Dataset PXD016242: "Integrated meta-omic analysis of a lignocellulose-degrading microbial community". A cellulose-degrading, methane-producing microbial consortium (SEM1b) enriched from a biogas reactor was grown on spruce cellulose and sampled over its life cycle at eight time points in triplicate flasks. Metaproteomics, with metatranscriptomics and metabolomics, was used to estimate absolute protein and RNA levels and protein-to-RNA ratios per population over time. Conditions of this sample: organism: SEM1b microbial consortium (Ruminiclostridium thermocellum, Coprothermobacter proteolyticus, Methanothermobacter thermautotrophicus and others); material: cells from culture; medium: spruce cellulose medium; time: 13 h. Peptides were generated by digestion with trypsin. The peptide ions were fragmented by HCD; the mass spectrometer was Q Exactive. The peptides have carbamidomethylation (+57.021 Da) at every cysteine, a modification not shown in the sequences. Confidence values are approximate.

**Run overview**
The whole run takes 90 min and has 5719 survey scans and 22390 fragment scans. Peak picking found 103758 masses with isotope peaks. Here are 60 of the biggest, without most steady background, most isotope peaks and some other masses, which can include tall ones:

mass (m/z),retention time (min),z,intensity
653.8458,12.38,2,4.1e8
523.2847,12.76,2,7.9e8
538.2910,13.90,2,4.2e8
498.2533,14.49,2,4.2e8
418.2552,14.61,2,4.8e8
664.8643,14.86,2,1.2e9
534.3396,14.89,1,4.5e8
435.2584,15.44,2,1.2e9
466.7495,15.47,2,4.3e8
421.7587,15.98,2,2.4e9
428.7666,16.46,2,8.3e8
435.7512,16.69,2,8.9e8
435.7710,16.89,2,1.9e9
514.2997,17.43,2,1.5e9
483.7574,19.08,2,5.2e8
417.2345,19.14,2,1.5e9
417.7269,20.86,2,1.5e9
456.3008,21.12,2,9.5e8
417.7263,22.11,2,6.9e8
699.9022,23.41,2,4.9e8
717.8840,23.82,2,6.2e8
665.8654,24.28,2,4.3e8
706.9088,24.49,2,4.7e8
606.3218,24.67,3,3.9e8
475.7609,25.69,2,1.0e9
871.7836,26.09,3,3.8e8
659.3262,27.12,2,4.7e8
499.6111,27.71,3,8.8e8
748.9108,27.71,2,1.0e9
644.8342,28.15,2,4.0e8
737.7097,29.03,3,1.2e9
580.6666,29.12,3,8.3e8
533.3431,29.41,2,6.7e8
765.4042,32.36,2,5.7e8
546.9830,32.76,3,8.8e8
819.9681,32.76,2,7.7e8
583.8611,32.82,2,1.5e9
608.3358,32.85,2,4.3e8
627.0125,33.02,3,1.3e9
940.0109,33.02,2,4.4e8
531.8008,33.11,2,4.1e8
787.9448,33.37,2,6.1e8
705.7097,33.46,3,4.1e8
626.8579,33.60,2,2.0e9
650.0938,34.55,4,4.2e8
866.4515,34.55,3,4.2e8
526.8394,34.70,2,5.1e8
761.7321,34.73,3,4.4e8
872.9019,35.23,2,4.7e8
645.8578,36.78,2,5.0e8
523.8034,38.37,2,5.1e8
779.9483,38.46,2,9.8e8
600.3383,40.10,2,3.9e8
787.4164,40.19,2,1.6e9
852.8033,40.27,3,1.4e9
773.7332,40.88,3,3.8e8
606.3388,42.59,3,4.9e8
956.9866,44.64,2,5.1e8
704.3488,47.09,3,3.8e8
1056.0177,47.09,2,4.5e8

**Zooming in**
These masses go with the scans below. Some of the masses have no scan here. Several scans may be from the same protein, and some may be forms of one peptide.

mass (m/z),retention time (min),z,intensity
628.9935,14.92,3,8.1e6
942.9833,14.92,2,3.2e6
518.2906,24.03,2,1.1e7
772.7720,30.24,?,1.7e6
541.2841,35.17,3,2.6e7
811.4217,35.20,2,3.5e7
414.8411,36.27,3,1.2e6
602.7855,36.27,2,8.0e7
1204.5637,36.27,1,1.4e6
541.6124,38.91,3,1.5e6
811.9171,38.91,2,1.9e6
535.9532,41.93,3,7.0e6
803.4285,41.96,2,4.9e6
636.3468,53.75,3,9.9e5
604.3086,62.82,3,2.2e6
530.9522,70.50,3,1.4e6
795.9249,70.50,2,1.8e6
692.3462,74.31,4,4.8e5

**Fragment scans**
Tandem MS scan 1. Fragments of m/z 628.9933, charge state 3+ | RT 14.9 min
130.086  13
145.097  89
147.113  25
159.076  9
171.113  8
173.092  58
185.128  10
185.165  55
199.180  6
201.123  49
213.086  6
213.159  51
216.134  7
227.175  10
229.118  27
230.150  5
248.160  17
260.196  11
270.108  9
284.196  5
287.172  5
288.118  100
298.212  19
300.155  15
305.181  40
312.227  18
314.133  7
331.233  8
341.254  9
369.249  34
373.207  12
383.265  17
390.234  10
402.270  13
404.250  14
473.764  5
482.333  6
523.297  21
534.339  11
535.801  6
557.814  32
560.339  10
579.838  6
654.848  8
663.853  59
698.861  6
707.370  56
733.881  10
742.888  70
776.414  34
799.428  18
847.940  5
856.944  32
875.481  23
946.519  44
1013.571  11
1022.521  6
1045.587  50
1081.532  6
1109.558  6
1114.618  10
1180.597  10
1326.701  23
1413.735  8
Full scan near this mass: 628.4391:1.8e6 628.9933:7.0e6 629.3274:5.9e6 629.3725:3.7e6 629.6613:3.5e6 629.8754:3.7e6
Identified fragments: 147.113: y1 +K; 248.160: y2 +T; 305.181: y3 +G; 404.250: y4 +V; 1013.571: y9; 1114.618: y10 +T; 557.814: y10++; 1326.701: y12 +PD; 663.853: y12++; 1413.735: y13 +S; 707.370: y13++; 742.888: y14++ +A; 799.428: y15++ +I; 856.944: y16++ +D; 173.092: b2 +TA; 288.118: b3 +D; 130.086: y1-NH3; 230.150: y2-H2O; 287.172: y3-H2O; 654.848: y12-H2O++; 698.861: y13-NH3++; 733.881: y14-H2O++; 847.940: y16-H2O++; 270.108: b3-H2O; 145.097: a2; 159.076: internal AS; 185.128: internal IA; 201.123: internal DI-CO; 213.086: internal PD; 229.118: internal DI; 300.155: internal ADI; 314.133: internal PDT
Candidate sequences: {"TADIASPDTPRENIVGTK": "99%"}
Protein: 3-isopropylmalate dehydrogenase (leuB, A3DHI2, Acetivibrio thermocellus)
Apparently also in the isolation window: VIVAVSEGIKDK [z=2] - 213.159: b2; 312.227: b3; 383.265: b4; 390.234: y3; 482.333: b5; 560.339: y5; 776.414: y7; 875.481: y8; 946.519: y9; 1045.587: y10

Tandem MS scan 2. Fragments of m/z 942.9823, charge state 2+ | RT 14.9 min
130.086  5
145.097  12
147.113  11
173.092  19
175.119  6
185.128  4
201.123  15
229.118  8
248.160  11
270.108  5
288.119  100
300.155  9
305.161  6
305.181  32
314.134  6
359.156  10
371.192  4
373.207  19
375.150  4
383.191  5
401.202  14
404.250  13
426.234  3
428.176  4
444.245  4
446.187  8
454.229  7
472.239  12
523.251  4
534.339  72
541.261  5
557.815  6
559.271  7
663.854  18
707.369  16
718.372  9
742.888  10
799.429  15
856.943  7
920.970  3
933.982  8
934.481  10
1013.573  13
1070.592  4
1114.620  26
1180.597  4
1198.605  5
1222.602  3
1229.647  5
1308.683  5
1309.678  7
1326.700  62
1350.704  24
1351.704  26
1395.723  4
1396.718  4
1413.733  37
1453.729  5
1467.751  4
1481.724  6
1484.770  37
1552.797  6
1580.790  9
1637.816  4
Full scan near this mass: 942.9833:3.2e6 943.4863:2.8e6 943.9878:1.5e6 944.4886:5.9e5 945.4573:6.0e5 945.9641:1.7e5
The same neutral mass as scan 1, at another charge and at about the same time. The peaks in common include scan 1's y10++, y12, y12++, y13, y13++, y14++, y15++ and y16++.
Identified fragments: 147.113: y1 +K; 248.160: y2 +T; 305.181: y3 +G; 404.250: y4 +V; 1013.573: y9; 1114.620: y10 +T; 557.815: y10++; 1229.647: y11 +D; 1326.700: y12 +P; 663.854: y12++; 1413.733: y13 +S; 707.369: y13++; 1484.770: y14 +A; 742.888: y14++; 799.429: y15++ +I; 856.943: y16++ +D; 173.092: b2 +TA; 288.119: b3 +D; 401.202: b4 +I; 472.239: b5 +A; 559.271: b6 +S; 1481.724: b14; 1580.790: b15 +V; 1637.816: b16 +G; 130.086: y1-NH3; 1308.683: y12-H2O; 1309.678: y12-NH3; 1395.723: y13-H2O; 1467.751: y14-NH3; 270.108: b3-H2O; 383.191: b4-H2O; 454.229: b5-H2O; 541.261: b6-H2O; 145.097: a2; 373.207: a4; 444.245: a5; 1453.729: a14; 1552.797: a15; 933.982: p-H2O++; 934.481: p-NH3++; 185.128: internal IA; 201.123: internal DI-CO; 229.118: internal DI; 300.155: internal ADI; 314.134: internal PDT; 371.192: internal ADIA; 1396.718: y13-H2O M+1
Candidate sequences: {"TADIASPDTPRENIVGTK": "90%"}
Protein: 3-isopropylmalate dehydrogenase (leuB, A3DHI2, Acetivibrio thermocellus)

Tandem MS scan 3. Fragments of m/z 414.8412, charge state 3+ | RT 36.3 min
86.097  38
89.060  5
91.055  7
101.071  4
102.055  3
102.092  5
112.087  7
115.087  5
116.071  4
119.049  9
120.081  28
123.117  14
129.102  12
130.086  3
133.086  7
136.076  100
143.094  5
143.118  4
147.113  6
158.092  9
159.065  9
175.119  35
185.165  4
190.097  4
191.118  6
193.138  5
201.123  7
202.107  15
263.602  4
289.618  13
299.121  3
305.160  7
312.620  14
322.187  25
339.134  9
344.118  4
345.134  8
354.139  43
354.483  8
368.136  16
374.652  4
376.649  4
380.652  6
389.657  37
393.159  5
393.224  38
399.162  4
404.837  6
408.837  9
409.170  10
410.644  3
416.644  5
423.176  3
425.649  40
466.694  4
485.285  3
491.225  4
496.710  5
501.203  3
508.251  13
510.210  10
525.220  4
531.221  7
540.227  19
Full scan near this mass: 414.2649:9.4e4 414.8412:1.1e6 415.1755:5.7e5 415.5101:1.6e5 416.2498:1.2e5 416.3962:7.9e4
Identified fragments: 175.119: y1 +R; 322.187: y2 +F; 393.224: y3 +A; 508.251: y4 +D; 423.176: y7++ +GLE[Cation:Ca]; 496.710: y8++ +F; 540.227: y9++ +S; 158.092: y1-NH3; 305.160: y2-NH3; 491.225: y4-NH3; 531.221: y9-H2O++; 408.837: p-H2O+++; 409.170: p-NH3+++; 86.097: imm L/I; 112.087: imm R-NH3; 120.081: imm F; 136.076: imm Y
Candidate sequences: {"YSFGLEDAFR and a calcium ion in place of two protons (+37.947 Da), position not fixed by the fragments": "90%"}
Protein: 3-isopropylmalate dehydrogenase (leuB, A3DHI2, Acetivibrio thermocellus)

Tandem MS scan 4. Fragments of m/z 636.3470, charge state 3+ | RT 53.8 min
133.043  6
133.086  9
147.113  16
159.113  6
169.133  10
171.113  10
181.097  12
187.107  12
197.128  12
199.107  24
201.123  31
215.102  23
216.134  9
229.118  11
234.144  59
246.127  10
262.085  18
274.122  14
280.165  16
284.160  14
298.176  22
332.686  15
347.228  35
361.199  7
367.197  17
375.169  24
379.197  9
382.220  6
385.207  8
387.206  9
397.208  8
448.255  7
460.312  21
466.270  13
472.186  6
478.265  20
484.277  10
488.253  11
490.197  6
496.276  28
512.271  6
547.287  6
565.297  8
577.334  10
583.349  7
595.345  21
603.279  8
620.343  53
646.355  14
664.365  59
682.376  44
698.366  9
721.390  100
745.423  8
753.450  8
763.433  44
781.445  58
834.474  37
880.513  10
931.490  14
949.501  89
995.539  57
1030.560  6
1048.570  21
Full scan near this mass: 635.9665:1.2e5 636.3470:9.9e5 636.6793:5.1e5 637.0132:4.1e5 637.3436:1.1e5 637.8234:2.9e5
Identified fragments: none
Candidate sequences: no peptide assigned

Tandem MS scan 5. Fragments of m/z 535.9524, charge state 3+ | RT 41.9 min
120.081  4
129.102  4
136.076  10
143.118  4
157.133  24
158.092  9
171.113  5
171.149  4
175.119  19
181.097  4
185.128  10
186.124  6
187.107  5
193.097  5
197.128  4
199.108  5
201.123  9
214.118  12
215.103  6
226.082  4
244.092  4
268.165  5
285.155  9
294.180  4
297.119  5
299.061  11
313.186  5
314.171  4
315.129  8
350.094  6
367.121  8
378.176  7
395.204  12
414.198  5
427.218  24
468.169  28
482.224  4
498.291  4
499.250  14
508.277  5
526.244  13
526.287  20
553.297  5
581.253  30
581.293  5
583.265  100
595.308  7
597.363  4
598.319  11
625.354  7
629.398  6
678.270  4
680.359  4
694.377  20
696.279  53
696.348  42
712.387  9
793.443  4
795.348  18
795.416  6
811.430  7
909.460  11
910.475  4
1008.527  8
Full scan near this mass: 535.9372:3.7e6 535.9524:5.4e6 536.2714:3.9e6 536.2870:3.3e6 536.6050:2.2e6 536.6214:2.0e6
Identified fragments: 175.119: y1 +R; 395.204: y3 +GY; 526.244: y4 +M; 583.265: y5 +G; 696.348: y6 +L; 795.416: y7 +V; 909.460: y8 +N; 1008.527: y9 +V; 185.128: b2 +AI; 314.171: b3 +E; 499.250: b5 +NA; 598.319: b6 +V; 811.430: b8 +VN; 158.092: y1-NH3; 378.176: y3-NH3; 482.224: b5-NH3; 581.293: b6-NH3; 680.359: b7-NH3; 157.133: a2; 143.118: internal AV-CO; 171.113: internal AV; 186.124: internal VN-CO; 214.118: internal VN; 226.082: internal EN-H2O; 244.092: internal EN; 285.155: internal NAV; 297.119: internal ENA-H2O; 313.186: internal VVN; 315.129: internal ENA; 414.198: internal ENAV; 136.076: imm Y
Candidate sequences: {"AIENAVVNVLGMGYR": "99%"}
Protein: 3-isopropylmalate dehydrogenase (leuB, A3DHI2, Acetivibrio thermocellus)

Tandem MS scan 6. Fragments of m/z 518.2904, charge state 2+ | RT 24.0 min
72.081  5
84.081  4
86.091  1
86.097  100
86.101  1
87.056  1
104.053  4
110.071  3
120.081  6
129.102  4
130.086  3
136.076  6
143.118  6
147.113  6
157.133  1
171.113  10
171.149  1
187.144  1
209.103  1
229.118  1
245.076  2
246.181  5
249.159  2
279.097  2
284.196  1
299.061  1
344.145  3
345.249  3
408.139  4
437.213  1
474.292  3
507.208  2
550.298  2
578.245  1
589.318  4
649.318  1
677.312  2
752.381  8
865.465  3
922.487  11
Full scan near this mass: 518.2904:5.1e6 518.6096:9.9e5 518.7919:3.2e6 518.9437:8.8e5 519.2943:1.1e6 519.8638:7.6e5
Identified fragments: 147.113: y1 +K; 246.181: y2 +V; 345.249: y3 +V; 474.292: y4 +E; 589.318: y5 +D; 752.381: y6 +Y; 865.465: y7 +L; 922.487: y8 +G; 171.113: b2 +IG; 284.196: b3 +L; 129.102: y1-H2O; 130.086: y1-NH3; 143.118: a2; 229.118: internal EV; 245.076: internal DE; 279.097: internal YD; 344.145: internal DEV; 408.139: internal YDE; 507.208: internal YDEV; 72.081: imm V; 84.081: imm K-NH3; 86.097: imm L/I; 136.076: imm Y
Candidate sequences: {"IGLYDEVVK": "99%"}
Protein: NADH-dependent butanol dehydrogenase A (bdhA, L7VLV9, Thermoclostridium stercorarium)

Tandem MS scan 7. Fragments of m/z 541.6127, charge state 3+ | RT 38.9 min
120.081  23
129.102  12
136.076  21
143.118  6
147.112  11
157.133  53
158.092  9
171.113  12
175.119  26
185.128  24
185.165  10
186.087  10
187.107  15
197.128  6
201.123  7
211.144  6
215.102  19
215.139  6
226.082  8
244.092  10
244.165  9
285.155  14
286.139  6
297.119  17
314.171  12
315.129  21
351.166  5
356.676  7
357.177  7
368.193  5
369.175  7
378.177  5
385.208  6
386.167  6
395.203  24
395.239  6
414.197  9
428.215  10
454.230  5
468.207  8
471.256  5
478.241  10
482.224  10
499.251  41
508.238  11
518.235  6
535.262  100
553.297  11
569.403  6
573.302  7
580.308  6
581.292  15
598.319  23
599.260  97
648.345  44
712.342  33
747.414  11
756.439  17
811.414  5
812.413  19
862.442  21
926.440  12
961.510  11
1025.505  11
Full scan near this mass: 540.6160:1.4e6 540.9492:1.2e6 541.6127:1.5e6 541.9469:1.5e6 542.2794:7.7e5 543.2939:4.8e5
Compared with scan 5, this peptide measures about 16.98 Da heavier. Shared peaks include that scan's b2, b3, b5, b6, y1 and y3. Moved by the same mass: scan 5's y8 to 926.440, y9 to 1025.505.
Identified fragments: 175.119: y1 +R; 395.203: y3 +GY; 599.260: y5 +GM[Oxidation]; 712.342: y6 +L; 356.676: y6++; 811.414: y7 +V; 926.440: y8 +N[Deamidated]; 1025.505: y9 +V; 185.128: b2 +AI; 314.171: b3 +E; 428.215: b4 +N; 499.251: b5 +A; 598.319: b6 +V; 812.413: b8 +VN[Deamidated]; 158.092: y1-NH3; 378.177: y3-NH3; 478.241: y4-CH4SO; 535.262: y5-CH4SO; 648.345: y6-CH4SO; 747.414: y7-CH4SO; 862.442: y8-CH4SO; 961.510: y9-CH4SO; 482.224: b5-NH3; 580.308: b6-H2O; 581.292: b6-NH3; 157.133: a2; 471.256: a5; 143.118: internal AV-CO; 171.113: internal AV; 186.087: internal NA; 187.107: internal VN[Deamidated]-CO; 215.102: internal VN[Deamidated]; 226.082: internal EN-H2O; 244.092: internal EN; 285.155: internal NAV; 297.119: internal ENA-H2O; 315.129: internal ENA; 357.177: internal IEN; 385.208: internal AVVN[Deamidated]; 414.197: internal ENAV; 136.076: imm Y
Candidate sequences: {"AIENAVVN[Deamidated]VLGM[Oxidation]GYR": "99%"}
Protein: 3-isopropylmalate dehydrogenase (leuB, A3DHI2, Acetivibrio thermocellus)

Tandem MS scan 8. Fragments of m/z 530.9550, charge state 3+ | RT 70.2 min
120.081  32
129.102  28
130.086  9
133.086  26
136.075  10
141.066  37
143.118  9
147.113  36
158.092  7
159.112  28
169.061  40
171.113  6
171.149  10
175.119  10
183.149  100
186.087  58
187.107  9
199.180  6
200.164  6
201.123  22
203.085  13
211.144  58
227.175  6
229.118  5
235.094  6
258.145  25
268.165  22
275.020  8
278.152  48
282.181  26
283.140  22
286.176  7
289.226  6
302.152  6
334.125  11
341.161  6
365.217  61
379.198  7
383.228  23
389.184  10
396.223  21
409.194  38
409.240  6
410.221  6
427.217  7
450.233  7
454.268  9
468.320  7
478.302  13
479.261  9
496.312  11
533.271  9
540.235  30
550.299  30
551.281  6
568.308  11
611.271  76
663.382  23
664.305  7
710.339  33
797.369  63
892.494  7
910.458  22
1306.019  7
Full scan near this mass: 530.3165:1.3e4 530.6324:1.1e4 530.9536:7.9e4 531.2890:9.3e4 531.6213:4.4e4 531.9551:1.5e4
Identified fragments: 147.113: y1 +K; 278.152: y2 +M; 409.194: y3 +M; 540.235: y4 +M; 611.271: y5 +A; 710.339: y6 +V; 797.369: y7 +S; 910.458: y8 +L; 186.087: b2 +AN; 283.140: b3 +P; 396.223: b4 +I; 568.308: b6 +AT; 129.102: y1-H2O; 130.086: y1-NH3; 169.061: b2-NH3; 379.198: b4-NH3; 450.233: b5-NH3; 550.299: b6-H2O; 551.281: b6-NH3; 663.382: b7-H2O; 158.092: a2; 143.118: internal VA-CO; 159.112: internal SV-CO; 171.113: internal VA; 183.149: internal PI-CO; 187.107: internal SV; 199.180: internal IL-CO; 201.123: internal LS; 203.085: internal AM; 211.144: internal PI; 227.175: internal IL; 258.145: internal SVA; 268.165: internal IAT-H2O; 282.181: internal PIA; 286.176: internal IAT; 302.152: internal VAM; 334.125: internal AMM; 383.228: internal PIAT; 389.184: internal SVAM; 496.312: internal PIATI
Candidate sequences: {"ANPIATILSVAMMMK": "99%"}
Protein: 3-isopropylmalate dehydrogenase (leuB, A3DHI2, Acetivibrio thermocellus)

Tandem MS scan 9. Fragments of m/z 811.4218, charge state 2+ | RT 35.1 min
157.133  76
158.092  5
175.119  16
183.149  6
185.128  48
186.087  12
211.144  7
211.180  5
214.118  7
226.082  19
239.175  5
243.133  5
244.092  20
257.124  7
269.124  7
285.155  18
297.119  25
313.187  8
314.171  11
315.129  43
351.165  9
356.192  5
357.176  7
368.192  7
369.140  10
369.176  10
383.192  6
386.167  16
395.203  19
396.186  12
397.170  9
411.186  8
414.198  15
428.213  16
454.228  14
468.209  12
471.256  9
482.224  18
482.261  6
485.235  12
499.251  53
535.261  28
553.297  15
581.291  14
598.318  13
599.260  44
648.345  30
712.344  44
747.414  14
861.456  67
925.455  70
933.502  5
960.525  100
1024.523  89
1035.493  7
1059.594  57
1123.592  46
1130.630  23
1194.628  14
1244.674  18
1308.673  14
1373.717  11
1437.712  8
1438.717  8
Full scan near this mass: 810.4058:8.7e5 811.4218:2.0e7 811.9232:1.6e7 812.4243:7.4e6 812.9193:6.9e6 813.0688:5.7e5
Relative to scan 7, this peptide measures about 0.99 Da lighter. Shared peaks include that scan's b3, b4, b5, b6, y1, y3, y5 and y6. Moved by the same mass: scan 7's y8 to 925.455, y9 to 1024.523.
Identified fragments: 175.119: y1 +R; 395.203: y3 +GY; 599.260: y5 +GM[Oxidation]; 712.344: y6 +L; 925.455: y8 +NV; 1024.523: y9 +V; 1123.592: y10 +V; 1194.628: y11 +A; 1308.673: y12 +N; 1437.712: y13 +E; 185.128: b2 +AI; 314.171: b3 +E; 428.213: b4 +N; 499.251: b5 +A; 598.318: b6 +V; 158.092: y1-NH3; 535.261: y5-CH4SO; 648.345: y6-CH4SO; 747.414: y7-CH4SO; 861.456: y8-CH4SO; 960.525: y9-CH4SO; 1059.594: y10-CH4SO; 1130.630: y11-CH4SO; 1244.674: y12-CH4SO; 1373.717: y13-CH4SO; 411.186: b4-NH3; 482.224: b5-NH3; 581.291: b6-NH3; 157.133: a2; 471.256: a5; 186.087: internal NA; 214.118: internal VN; 226.082: internal EN-H2O; 243.133: internal IE; 244.092: internal EN; 285.155: internal NAV; 297.119: internal ENA-H2O; 313.187: internal VVN; 315.129: internal ENA; 357.176: internal IEN; 414.198: internal ENAV; 1438.717: y13 M+1
Candidate sequences: {"AIENAVVNVLGM[Oxidation]GYR": "99%"}
Protein: 3-isopropylmalate dehydrogenase (leuB, A3DHI2, Acetivibrio thermocellus)

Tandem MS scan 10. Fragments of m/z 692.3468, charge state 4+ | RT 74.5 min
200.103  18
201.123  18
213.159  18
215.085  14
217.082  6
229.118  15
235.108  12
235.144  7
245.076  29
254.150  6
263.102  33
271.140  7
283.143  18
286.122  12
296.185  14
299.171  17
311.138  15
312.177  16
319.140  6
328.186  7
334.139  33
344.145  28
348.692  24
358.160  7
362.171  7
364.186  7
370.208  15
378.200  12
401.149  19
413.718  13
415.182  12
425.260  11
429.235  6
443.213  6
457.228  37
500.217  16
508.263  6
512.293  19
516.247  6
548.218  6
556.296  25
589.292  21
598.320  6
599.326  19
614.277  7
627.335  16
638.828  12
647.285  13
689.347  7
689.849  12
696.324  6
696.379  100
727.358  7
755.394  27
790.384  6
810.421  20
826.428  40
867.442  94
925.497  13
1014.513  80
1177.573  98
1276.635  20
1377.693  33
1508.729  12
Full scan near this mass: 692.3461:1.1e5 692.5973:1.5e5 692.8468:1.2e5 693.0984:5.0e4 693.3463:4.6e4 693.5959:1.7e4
Identified fragments: none
Candidate sequences: unknown

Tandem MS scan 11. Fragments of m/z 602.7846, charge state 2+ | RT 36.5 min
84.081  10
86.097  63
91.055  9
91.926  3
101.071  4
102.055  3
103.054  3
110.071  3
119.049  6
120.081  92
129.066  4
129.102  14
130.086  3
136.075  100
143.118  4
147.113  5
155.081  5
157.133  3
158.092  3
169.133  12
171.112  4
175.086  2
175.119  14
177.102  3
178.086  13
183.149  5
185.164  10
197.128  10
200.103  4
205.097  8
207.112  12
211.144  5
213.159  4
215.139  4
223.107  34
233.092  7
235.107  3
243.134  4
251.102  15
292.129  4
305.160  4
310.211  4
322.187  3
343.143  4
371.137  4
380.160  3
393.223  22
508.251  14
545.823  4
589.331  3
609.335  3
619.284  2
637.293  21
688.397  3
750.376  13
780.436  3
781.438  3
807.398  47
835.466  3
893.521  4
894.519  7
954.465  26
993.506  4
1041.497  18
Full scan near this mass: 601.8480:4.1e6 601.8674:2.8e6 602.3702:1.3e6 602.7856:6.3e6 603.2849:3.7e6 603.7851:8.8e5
Relative to scan 3, the neutral mass is about 37.95 Da lighter. Recurring here: scan 3's y1, y2, y3 and y4.
Identified fragments: 175.119: y1 +R; 322.187: y2 +F; 393.223: y3 +A; 508.251: y4 +D; 637.293: y5 +E; 750.376: y6 +L; 807.398: y7 +G; 954.465: y8 +F; 1041.497: y9 +S; 251.102: b2 +YS; 158.092: y1-NH3; 305.160: y2-NH3; 619.284: y5-H2O; 233.092: b2-H2O; 380.160: b3-H2O; 223.107: a2; 143.118: internal GL-CO; 171.112: internal GL; 177.102: internal FG-CO; 205.097: internal FG; 207.112: internal SF-CO; 215.139: internal LE-CO; 235.107: internal SF; 243.134: internal LE; 292.129: internal SFG; 86.097: imm L/I; 102.055: imm E; 120.081: imm F; 136.075: imm Y
Candidate sequences: {"YSFGLEDAFR": "99%"}
Protein: 3-isopropylmalate dehydrogenase (leuB, A3DHI2, Acetivibrio thermocellus)

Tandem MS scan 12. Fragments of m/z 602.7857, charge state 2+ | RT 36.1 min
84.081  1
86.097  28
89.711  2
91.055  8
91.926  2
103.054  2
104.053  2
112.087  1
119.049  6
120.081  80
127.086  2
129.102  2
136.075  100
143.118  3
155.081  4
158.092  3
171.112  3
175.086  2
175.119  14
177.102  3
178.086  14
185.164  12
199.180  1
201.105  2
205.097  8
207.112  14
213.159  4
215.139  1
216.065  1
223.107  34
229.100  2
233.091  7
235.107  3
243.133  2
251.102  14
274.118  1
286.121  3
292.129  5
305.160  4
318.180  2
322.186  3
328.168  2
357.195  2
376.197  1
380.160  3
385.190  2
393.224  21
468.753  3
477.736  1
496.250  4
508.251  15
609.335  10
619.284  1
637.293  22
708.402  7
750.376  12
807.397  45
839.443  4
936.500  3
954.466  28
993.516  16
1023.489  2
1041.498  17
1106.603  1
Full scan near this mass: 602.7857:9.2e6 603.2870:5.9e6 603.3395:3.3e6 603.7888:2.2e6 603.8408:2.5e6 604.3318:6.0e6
Same precursor as scan 11 and at about the same time. The peaks in common include that scan's y2, y3, y4, y5, y6, y7, y8 and y9.
Identified fragments: 175.119: y1 +R; 322.186: y2 +F; 393.224: y3 +A; 508.251: y4 +D; 637.293: y5 +E; 750.376: y6 +L; 807.397: y7 +G; 954.466: y8 +F; 477.736: y8++; 1041.498: y9 +S; 251.102: b2 +YS; 158.092: y1-NH3; 305.160: y2-NH3; 376.197: y3-NH3; 619.284: y5-H2O; 1023.489: y9-H2O; 233.091: b2-H2O; 380.160: b3-H2O; 223.107: a2; 143.118: internal GL-CO; 171.112: internal GL; 177.102: internal FG-CO; 205.097: internal FG; 207.112: internal SF-CO; 215.139: internal LE-CO; 235.107: internal SF; 243.133: internal LE; 274.118: internal SFG-H2O; 292.129: internal SFG; 318.180: internal FGL; 86.097: imm L/I; 112.087: imm R-NH3; 120.081: imm F; 136.075: imm Y
Candidate sequences: {"YSFGLEDAFR": "99%"}
Protein: 3-isopropylmalate dehydrogenase (leuB, A3DHI2, Acetivibrio thermocellus)

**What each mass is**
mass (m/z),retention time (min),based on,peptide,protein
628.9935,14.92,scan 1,TADIASPDTPRENIVGTK,leuB
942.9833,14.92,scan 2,TADIASPDTPRENIVGTK,leuB
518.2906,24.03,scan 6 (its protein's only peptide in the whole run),IGLYDEVVK,bdhA (rests on one peptide)
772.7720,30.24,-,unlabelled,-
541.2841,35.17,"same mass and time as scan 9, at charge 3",AIENAVVNVLGM[Oxidation]GYR,leuB
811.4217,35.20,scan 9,AIENAVVNVLGM[Oxidation]GYR,leuB
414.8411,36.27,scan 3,YSFGLEDAFR + a calcium ion in place of two protons (+37.947 Da) (site open),leuB
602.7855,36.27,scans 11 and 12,YSFGLEDAFR,leuB
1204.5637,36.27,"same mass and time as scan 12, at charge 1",YSFGLEDAFR,leuB
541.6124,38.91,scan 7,AIENAVVN[Deamidated]VLGM[Oxidation]GYR,leuB
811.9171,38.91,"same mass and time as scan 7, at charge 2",AIENAVVN[Deamidated]VLGM[Oxidation]GYR,leuB
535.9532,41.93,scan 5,AIENAVVNVLGMGYR,leuB
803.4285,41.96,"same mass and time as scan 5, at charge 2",AIENAVVNVLGMGYR,leuB
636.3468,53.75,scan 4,unlabelled,-
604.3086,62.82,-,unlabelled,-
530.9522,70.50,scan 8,ANPIATILSVAMMMK,leuB
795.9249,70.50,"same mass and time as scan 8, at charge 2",ANPIATILSVAMMMK,leuB
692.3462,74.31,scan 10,unlabelled,-

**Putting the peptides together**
- Scans 1, 2, 3, 5, 7, 8, 9, 11 and 12: 4 peptides of 3-isopropylmalate dehydrogenase (leuB, A3DHI2, Acetivibrio thermocellus). These scans cover residues 294-351 of its 362 residues.